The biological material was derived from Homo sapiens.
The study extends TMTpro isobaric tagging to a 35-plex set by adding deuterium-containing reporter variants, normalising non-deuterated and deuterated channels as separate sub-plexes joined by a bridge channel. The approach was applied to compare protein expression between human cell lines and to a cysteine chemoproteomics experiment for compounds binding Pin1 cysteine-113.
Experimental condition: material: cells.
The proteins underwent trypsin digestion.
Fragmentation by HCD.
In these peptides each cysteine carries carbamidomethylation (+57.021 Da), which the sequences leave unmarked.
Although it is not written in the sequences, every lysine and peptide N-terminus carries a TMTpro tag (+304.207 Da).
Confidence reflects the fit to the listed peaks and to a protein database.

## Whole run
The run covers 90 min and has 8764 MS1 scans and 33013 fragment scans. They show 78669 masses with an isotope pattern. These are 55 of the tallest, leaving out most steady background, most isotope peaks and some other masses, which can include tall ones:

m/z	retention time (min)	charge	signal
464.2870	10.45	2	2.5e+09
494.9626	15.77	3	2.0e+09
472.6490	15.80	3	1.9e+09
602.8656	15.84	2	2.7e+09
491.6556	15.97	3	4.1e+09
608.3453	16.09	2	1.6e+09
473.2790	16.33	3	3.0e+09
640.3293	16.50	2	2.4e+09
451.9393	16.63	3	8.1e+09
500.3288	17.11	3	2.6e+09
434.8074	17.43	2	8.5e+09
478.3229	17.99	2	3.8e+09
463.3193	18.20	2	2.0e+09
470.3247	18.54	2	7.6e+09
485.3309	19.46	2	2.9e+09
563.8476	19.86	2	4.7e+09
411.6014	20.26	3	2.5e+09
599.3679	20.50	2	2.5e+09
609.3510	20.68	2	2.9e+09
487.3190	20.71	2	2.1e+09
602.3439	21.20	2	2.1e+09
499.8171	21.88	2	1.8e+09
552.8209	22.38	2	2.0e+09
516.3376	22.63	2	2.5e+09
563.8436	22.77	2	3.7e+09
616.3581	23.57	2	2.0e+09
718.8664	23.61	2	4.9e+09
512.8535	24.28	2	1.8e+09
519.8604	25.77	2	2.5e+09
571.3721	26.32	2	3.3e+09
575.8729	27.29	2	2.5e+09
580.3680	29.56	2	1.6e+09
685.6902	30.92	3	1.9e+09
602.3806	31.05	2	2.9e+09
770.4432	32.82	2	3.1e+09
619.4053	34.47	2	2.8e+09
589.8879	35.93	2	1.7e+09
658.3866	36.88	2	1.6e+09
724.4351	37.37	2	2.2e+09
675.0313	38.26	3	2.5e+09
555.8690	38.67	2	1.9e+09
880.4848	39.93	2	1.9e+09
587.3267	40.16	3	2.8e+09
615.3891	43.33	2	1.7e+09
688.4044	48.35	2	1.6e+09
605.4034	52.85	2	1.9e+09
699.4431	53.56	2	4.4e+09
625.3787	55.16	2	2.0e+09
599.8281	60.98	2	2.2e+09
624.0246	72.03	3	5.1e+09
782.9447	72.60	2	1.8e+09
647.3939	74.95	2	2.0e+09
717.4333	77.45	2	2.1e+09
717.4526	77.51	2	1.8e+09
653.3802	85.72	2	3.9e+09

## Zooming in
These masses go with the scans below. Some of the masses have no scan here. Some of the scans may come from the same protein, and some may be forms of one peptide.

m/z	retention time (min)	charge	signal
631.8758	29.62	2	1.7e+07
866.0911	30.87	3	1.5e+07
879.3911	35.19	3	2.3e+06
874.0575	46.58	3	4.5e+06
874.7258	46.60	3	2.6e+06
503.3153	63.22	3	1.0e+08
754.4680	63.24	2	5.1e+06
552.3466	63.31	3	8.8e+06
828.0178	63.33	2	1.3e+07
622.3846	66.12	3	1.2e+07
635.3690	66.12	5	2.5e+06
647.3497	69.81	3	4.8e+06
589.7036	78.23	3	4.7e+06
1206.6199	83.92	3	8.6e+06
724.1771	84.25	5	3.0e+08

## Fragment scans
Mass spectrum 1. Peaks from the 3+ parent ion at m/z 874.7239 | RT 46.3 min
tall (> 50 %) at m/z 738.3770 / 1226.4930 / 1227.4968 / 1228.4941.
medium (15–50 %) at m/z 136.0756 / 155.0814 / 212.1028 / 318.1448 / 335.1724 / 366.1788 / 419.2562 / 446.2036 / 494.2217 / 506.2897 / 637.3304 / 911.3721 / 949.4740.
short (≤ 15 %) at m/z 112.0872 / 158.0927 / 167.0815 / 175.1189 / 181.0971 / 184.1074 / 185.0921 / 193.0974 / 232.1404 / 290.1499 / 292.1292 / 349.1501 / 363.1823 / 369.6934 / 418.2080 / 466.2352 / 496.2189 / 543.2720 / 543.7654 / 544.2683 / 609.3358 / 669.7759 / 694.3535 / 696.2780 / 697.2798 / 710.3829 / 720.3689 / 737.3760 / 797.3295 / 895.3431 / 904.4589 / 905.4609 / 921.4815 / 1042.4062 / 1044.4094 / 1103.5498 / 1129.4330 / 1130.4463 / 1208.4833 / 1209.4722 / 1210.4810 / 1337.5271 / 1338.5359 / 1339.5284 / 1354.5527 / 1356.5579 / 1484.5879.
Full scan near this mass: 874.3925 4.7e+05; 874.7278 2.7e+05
Best hit: NSMTPNPGYQPSMNTSDMMGR via the M+2 peak, 0.95
Peak labels: y1 175.1189; y2 232.1404; y3 363.1823; y4 494.2217; y6 696.2780; y7 797.3295; y8 911.3721; y9 1042.4062; y10 1129.4330; y11 1226.4930; y12 1354.5527; b1 419.2562; b2 506.2897; b3 637.3304; b4 738.3770; b6 949.4740; b8 1103.5498; y1-NH3 158.0927; y11-H2O 1208.4833; y11-NH3 1209.4722; y12-NH3 1337.5271; b4-H2O 720.3689; a3 609.3358; a4 710.3829; a6 921.4815; PG internal 155.0814; PS-H2O internal 167.0815; PN-CO internal 184.1074; PS internal 185.0921; PN internal 212.1028; YQ internal 292.1292; PGY internal 318.1448; GYQ internal 349.1501; PNPG internal 366.1788; PGYQ internal 446.2036; imm. R-NH3 112.0872; imm. Y 136.0756; y6 isotope 697.2798; y10 isotope 1130.4463; y11-NH3 isotope 1210.4810; y11 isotope 1227.4968; y11 2nd isotope 1228.4941; y12-NH3 isotope 1338.5359; y12-NH3 2nd isotope 1339.5284

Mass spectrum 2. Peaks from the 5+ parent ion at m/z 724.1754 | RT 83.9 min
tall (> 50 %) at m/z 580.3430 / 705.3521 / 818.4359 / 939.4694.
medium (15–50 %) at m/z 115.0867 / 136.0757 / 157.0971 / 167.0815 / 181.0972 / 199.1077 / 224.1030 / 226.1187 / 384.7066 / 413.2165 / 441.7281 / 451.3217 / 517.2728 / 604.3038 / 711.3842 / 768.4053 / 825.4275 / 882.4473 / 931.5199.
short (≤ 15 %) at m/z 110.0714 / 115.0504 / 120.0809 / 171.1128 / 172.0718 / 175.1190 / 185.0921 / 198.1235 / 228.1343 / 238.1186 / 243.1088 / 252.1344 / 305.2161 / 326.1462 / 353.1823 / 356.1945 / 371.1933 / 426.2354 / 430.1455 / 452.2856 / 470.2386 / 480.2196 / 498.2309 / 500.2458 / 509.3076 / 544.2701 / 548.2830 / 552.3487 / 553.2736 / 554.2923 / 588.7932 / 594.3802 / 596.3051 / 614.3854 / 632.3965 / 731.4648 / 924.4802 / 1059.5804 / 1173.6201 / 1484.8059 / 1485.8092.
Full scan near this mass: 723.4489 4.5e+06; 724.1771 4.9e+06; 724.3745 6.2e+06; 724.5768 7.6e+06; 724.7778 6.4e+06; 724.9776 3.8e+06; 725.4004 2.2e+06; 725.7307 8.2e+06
Best hit: FGAMGGGGPSAAGGGTPQPTATPTLNQLLTSPSSAR, 0.90
Peak labels: y1 175.1190; y5 517.2728; y6 604.3038; y7 705.3521; y7++ 353.1823; y8 818.4359; y9 931.5199; y10 1059.5804; y11 1173.6201; y14 1484.8059; b1 452.2856; b2 509.3076; b3 580.3430; b4 711.3842; b5 768.4053; b6 825.4275; b7 882.4473; b8 939.4694; y5-NH3 500.2458; a3 552.3487; GG internal 115.0504; PS-CO internal 157.0971; PS-H2O internal 167.0815; TP-CO internal 171.1128; GGG internal 172.0718; TP-H2O internal 181.0972; PS internal 185.0921; PQ-CO internal 198.1235; TP internal 199.1077; PQ internal 226.1187; LN internal 228.1343; NQ internal 243.1088; LNQ internal 356.1945; PTAT internal 371.1933; PTLN internal 426.2354; PTLNQ internal 554.2923; PQPTAT internal 596.3051; imm. F 120.0809; intact tag 305.2161; y14 isotope 1485.8092

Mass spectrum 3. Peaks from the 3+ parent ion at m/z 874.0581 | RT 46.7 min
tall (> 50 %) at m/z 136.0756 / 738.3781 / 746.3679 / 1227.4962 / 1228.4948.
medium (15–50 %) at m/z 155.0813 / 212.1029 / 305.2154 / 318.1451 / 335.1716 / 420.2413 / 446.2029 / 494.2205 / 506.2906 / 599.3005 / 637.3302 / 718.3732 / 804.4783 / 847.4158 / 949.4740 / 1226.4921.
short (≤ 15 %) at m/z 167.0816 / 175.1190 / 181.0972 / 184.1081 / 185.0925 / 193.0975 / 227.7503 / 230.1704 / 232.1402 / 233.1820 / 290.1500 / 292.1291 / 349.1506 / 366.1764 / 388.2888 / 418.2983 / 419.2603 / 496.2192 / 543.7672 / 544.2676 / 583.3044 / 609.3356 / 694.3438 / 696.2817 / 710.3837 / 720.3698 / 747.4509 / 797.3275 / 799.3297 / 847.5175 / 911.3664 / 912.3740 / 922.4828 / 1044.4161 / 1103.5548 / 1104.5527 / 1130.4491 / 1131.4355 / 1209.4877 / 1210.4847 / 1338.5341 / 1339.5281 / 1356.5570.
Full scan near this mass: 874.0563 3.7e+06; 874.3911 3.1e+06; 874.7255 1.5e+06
Best hit: NSMTPNPGYQPSMNTSDMMGR, 0.99
Peak labels: y1 175.1190; y2 232.1402; y4 494.2205; y6 696.2817; y7 797.3275; y8 911.3664; y11 1226.4921; b1 419.2603; b2 506.2906; b3 637.3302; b4 738.3781; b6 949.4740; b8 1103.5548; b4-H2O 720.3698; a3 609.3356; a4 710.3837; PGY internal 318.1451; GYQ internal 349.1506; PNPG internal 366.1764; PGYQ internal 446.2029; imm. Y 136.0756; intact tag 305.2154

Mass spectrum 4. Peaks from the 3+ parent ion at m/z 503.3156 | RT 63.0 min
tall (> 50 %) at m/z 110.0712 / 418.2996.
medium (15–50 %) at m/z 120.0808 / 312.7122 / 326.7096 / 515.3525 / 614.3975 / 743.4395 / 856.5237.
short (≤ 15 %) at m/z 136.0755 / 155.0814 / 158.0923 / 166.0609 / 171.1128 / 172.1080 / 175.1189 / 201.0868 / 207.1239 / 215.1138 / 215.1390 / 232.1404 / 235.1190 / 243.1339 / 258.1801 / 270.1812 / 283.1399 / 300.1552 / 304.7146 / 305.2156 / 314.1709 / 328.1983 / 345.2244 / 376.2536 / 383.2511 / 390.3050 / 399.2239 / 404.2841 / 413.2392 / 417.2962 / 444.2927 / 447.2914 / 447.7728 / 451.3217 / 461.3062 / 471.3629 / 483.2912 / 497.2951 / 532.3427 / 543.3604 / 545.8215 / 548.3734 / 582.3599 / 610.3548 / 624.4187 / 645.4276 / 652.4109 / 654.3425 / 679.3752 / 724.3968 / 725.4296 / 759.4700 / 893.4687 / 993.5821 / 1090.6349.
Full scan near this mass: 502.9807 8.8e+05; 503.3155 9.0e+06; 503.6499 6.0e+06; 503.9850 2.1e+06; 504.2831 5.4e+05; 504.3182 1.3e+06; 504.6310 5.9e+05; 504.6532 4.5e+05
Best hit: LPHLEAVVIGR, 0.99
Peak labels: y1 175.1189; y2 232.1404; y3 345.2244; y4 444.2927; y5 543.3604; y6 614.3975; y7 743.4395; y8 856.5237; y9 993.5821; y9++ 497.2951; y10 1090.6349; y10++ 545.8215; b1 418.2996; b2 515.3525; b3 652.4109; b3++ 326.7096; b4++ 383.2511; b5++ 447.7728; b6++ 483.2912; b8++ 582.3599; y1-NH3 158.0923; y2-NH3 215.1138; y3-NH3 328.1983; y7-H2O 725.4296; a1 390.3050; a3 624.4187; AV internal 171.1128; EA internal 201.0868; PH-CO internal 207.1239; LE-CO internal 215.1390; PH internal 235.1190; LE internal 243.1339; AVV internal 270.1812; EAV internal 300.1552; LEA internal 314.1709; EAVV internal 399.2239; LEAV internal 413.2392; imm. H 110.0712; intact tag 305.2156

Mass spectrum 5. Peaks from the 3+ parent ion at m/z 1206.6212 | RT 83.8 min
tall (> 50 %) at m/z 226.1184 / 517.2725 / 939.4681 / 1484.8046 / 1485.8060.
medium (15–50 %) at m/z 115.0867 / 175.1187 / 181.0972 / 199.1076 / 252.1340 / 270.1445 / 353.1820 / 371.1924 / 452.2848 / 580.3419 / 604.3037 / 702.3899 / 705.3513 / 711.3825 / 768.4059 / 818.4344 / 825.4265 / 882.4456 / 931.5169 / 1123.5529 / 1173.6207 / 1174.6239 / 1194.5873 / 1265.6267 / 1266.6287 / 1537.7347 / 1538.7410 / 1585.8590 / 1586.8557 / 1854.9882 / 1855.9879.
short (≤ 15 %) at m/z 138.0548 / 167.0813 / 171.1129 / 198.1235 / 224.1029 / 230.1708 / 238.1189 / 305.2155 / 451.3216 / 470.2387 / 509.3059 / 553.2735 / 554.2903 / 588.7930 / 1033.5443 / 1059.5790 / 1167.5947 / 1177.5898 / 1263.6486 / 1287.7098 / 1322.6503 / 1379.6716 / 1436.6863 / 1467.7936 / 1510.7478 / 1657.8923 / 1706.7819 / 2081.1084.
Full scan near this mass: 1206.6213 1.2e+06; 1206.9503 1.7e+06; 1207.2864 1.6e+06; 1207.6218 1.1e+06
Best hit: FGAMGGGGPSAAGGGTPQPTATPTLNQLLTSPSSAR via the M+1 peak, 0.90
Peak labels: y1 175.1187; y5 517.2725; y6 604.3037; y7 705.3513; y7++ 353.1820; y8 818.4344; y9 931.5169; y10 1059.5790; y11 1173.6207; y14 1484.8046; y15 1585.8590; y18 1854.9882; b1 452.2848; b2 509.3059; b3 580.3419; b4 711.3825; b5 768.4059; b6 825.4265; b7 882.4456; b8 939.4681; b10 1123.5529; b11 1194.5873; b12 1265.6267; b13 1322.6503; b14 1379.6716; b15 1436.6863; b16 1537.7347; y14-NH3 1467.7936; y24-H2O++ 1167.5947; y33-NH3++ 1510.7478; TP-CO internal 171.1129; TP-H2O internal 181.0972; PQ-CO internal 198.1235; TP internal 199.1076; PQ internal 226.1184; PTA-H2O internal 252.1340; PTA internal 270.1445; PTAT internal 371.1924; PTLNQ internal 554.2903; intact tag 305.2155; y11 isotope 1174.6239; b12 isotope 1266.6287; y14 isotope 1485.8060; b16 isotope 1538.7410; y15 isotope 1586.8557; y18 isotope 1855.9879

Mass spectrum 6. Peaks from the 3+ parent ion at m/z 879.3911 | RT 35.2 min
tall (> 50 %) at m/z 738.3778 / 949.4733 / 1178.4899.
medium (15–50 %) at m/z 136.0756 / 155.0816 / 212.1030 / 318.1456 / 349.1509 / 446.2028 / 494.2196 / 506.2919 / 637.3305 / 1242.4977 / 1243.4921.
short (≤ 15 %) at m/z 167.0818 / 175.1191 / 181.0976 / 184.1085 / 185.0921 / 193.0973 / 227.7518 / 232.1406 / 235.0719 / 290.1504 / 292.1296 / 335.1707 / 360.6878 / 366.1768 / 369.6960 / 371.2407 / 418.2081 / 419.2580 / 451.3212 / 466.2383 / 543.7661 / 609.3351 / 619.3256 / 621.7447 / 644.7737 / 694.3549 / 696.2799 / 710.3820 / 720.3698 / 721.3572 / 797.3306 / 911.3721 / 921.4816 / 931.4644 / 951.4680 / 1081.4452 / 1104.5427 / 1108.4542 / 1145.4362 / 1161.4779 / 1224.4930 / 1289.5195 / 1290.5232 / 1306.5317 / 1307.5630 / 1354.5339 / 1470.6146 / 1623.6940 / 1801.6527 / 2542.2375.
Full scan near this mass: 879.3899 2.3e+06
Compared with scan 3, this peptide measures about 16.00 Da heavier. Shared peaks include scan 3's b4, b6, y1, y2, y4, y6, y7 and y8. Shifted by that mass: scan 3's y11 to 1242.4977.
Best hit: NSMTPNPGYQPSM[Oxidation]NTSDMMGR, 0.99
Peak labels: y1 175.1191; y2 232.1406; y4 494.2196; y6 696.2799; y7 797.3306; y8 911.3721; y10 1145.4362; y11 1242.4977; y11++ 621.7447; b1 419.2580; b2 506.2919; b3 637.3305; b4 738.3778; b6 949.4733; y10-CH4SO 1081.4452; y11-CH4SO 1178.4899; y15-CH4SO 1623.6940; b3-H2O 619.3256; b4-H2O 720.3698; b4-NH3 721.3572; b6-H2O 931.4644; a3 609.3351; a4 710.3820; a6 921.4816; PG internal 155.0816; PS-H2O internal 167.0818; PN-CO internal 184.1085; PS internal 185.0921; PN internal 212.1030; YQ internal 292.1296; PGY internal 318.1456; GYQ internal 349.1509; PNPG internal 366.1768; PGYQ internal 446.2028; imm. Y 136.0756; y11 isotope 1243.4921

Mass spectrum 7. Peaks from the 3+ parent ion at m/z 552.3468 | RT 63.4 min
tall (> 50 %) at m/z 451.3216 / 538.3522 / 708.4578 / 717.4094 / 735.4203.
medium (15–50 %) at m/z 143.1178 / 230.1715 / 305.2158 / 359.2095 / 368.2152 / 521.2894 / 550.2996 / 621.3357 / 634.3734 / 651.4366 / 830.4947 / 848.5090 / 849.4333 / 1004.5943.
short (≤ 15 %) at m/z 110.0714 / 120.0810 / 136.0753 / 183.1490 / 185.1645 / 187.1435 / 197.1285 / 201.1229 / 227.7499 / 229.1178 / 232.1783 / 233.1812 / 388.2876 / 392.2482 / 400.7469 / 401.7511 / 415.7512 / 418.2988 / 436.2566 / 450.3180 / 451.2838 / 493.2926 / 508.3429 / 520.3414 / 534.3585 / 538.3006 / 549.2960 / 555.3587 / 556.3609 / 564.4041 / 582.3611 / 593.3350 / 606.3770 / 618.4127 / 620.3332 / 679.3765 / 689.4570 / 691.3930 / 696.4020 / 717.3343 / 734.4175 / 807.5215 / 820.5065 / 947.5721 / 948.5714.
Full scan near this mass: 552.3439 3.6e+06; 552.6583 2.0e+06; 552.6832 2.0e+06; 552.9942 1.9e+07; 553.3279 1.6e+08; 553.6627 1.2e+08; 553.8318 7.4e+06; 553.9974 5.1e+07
Best hit: SEITLVGISK, 0.99
Peak labels: y1 451.3216; y2 538.3522; y3 651.4366; y4 708.4578; y5 807.5215; b1 392.2482; b2 521.2894; b3 634.3734; b4 735.4203; b5 848.5090; b6 947.5721; b7 1004.5943; y2-H2O 520.3414; b4-H2O 717.4094; b5-H2O 830.4947; a2 493.2926; a3 606.3770; a5 820.5065; IS internal 201.1229; intact tag 305.2158

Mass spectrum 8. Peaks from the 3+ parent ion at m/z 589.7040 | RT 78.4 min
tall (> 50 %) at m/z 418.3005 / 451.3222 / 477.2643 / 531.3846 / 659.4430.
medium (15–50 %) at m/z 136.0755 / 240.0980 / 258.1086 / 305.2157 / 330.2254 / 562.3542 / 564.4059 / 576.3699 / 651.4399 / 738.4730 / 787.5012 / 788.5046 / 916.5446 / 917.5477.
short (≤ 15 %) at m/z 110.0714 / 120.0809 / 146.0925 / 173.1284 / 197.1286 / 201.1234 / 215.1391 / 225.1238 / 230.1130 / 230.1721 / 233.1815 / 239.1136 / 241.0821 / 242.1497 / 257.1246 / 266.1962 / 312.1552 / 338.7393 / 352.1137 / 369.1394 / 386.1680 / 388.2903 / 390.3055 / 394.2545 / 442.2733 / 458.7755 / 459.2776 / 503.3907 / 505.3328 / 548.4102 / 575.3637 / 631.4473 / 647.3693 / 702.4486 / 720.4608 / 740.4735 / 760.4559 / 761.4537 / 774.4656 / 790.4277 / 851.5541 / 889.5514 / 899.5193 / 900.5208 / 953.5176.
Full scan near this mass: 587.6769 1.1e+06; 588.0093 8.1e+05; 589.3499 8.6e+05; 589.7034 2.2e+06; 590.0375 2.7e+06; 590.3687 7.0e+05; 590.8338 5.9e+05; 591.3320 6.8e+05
Best hit: LIQQELSSLK, 0.99
Peak labels: y1 451.3222; y2 564.4059; y3 651.4399; y4 738.4730; y5 851.5541; b1 418.3005; b2 531.3846; b3 659.4430; b4 787.5012; b5 916.5446; y4-H2O 720.4608; b5-NH3 899.5193; a1 390.3055; a2 503.3907; a3 631.4473; LS-CO internal 173.1284; LS internal 201.1234; QE-CO internal 230.1130; QE-H2O internal 240.0980; IQ internal 242.1497; QQ internal 257.1246; QE internal 258.1086; QQE internal 386.1680; intact tag 305.2157; b5-NH3 isotope 900.5208; b5 isotope 917.5477

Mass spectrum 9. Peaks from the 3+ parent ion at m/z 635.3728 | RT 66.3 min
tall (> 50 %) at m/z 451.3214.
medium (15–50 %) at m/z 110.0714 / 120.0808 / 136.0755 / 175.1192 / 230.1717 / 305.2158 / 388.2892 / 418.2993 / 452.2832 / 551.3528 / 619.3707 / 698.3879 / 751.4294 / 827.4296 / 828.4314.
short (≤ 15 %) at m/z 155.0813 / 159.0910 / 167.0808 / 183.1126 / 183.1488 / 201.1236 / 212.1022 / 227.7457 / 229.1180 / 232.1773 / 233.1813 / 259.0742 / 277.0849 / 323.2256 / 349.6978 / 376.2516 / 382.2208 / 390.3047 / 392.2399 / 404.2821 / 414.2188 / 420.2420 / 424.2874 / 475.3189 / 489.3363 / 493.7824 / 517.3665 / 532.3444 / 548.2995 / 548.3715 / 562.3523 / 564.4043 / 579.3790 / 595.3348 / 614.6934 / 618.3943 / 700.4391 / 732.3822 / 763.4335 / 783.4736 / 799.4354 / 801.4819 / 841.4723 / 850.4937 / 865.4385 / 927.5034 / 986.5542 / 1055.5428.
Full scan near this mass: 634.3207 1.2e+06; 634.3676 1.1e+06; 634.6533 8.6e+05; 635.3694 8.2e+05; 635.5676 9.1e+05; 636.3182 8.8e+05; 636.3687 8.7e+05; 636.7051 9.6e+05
Best hit: no peptide assigned

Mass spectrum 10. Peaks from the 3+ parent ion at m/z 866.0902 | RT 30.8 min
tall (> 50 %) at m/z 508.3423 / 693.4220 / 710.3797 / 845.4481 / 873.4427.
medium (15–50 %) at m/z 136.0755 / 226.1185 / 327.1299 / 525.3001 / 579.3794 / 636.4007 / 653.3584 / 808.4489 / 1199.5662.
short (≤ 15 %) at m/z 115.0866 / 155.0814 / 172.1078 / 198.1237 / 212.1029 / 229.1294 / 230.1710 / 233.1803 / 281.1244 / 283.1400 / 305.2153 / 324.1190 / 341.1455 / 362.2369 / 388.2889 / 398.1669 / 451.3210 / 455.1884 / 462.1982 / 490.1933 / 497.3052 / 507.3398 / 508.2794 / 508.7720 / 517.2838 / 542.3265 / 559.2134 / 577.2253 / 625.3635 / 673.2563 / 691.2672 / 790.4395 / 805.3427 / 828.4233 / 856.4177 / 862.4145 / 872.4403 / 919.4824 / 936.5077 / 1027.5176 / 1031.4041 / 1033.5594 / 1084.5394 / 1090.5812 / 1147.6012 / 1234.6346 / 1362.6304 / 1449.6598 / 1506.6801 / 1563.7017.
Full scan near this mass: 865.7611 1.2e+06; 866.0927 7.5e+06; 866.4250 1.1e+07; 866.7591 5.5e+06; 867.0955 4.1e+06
Best hit: GYQGYPGGDYSGGPQDGGAGK, 0.99
Peak labels: y1 451.3210; y2 508.3423; y3 579.3794; y4 636.4007; y5 693.4220; y6 808.4489; y7 936.5077; y8 1033.5594; y8++ 517.2838; y9 1090.5812; y10 1147.6012; y11 1234.6346; y16++ 862.4145; b1 362.2369; b2 525.3001; b3 653.3584; b4 710.3797; b5 873.4427; b7 1027.5176; b8 1084.5394; b9 1199.5662; b10 1362.6304; b11 1449.6598; b12 1506.6801; b13 1563.7017; y6-H2O 790.4395; y7-NH3 919.4824; y8-H2O++ 508.2794; y8-NH3++ 508.7720; b5-NH3 856.4177; a2 497.3052; a3 625.3635; a5 845.4481; PG internal 155.0814; PQ-CO internal 198.1237; PGG internal 212.1029; PQ internal 226.1185; GPQ internal 283.1400; PGGD internal 327.1299; PQD internal 341.1455; GPQD internal 398.1669; PQDGG internal 455.1884; PGGDY internal 490.1933; PGGDYS internal 577.2253; imm. Y 136.0755; intact tag 305.2153

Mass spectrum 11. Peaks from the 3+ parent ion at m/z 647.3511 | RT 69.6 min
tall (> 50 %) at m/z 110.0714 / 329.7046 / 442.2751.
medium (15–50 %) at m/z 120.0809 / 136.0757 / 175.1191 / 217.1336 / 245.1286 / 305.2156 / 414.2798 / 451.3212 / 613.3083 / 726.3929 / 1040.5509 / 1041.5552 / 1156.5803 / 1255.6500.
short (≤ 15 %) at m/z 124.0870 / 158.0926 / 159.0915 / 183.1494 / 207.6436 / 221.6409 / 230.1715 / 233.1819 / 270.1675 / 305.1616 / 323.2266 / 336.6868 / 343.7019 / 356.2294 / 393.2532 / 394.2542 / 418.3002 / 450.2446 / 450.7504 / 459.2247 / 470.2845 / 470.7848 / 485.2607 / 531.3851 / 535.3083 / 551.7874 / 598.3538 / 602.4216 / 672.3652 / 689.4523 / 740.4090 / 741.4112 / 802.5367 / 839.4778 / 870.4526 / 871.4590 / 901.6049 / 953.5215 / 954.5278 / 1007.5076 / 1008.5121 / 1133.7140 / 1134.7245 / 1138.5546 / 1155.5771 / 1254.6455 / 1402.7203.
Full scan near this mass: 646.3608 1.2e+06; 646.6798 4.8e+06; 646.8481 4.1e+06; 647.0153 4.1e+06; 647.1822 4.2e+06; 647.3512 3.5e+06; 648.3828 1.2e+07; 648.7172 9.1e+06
Best hit: HPFVDSNLLYQFR, 0.99
Peak labels: y1 175.1191; y3 450.2446; y4 613.3083; y5 726.3929; y6 839.4778; y7 953.5215; y8 1040.5509; y9 1155.5771; y10 1254.6455; b1 442.2751; b1++ 221.6409; b2++ 270.1675; b3++ 343.7019; b5++ 450.7504; y1-NH3 158.0926; y2-NH3 305.1616; y9-NH3 1138.5546; b6-H2O++ 485.2607; a1 414.2798; PF-CO internal 217.1336; PF internal 245.1286; PFVD internal 459.2247; imm. H 110.0714; imm. F 120.0809; imm. Y 136.0757; intact tag 305.2156; y8 isotope 1041.5552

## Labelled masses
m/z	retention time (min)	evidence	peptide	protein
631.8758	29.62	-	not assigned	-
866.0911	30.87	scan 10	GYQGYPGGDYSGGPQDGGAGK	ARID1A
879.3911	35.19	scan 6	NSMTPNPGYQPSM[Oxidation]NTSDMMGR	ARID1A
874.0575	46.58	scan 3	NSMTPNPGYQPSMNTSDMMGR	ARID1A
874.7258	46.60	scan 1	NSMTPNPGYQPSMNTSDMMGR via the M+2 peak	ARID1A
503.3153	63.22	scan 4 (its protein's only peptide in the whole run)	LPHLEAVVIGR	APTX (rests on one peptide)
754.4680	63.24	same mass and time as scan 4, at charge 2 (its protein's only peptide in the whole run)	LPHLEAVVIGR	APTX (rests on one peptide)
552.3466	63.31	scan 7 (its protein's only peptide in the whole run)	SEITLVGISK	RPAP2 (rests on one peptide)
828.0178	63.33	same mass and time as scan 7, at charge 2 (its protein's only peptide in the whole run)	SEITLVGISK	RPAP2 (rests on one peptide)
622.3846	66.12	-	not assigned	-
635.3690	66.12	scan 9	not assigned	-
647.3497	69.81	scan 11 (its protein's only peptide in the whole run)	HPFVDSNLLYQFR	DEPTOR (rests on one peptide)
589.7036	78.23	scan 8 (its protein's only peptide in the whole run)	LIQQELSSLK	AP4E1 (rests on one peptide)
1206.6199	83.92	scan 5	FGAMGGGGPSAAGGGTPQPTATPTLNQLLTSPSSAR via the M+1 peak	ARID1A
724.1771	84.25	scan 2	FGAMGGGGPSAAGGGTPQPTATPTLNQLLTSPSSAR	ARID1A

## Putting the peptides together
- Scans 1, 2, 3, 5, 6 and 10: 3 peptides of AT-rich interactive domain-containing protein 1A (ARID1A, O14497). These scans cover residues 271-327 and 1203-1223 of its 2285 residues.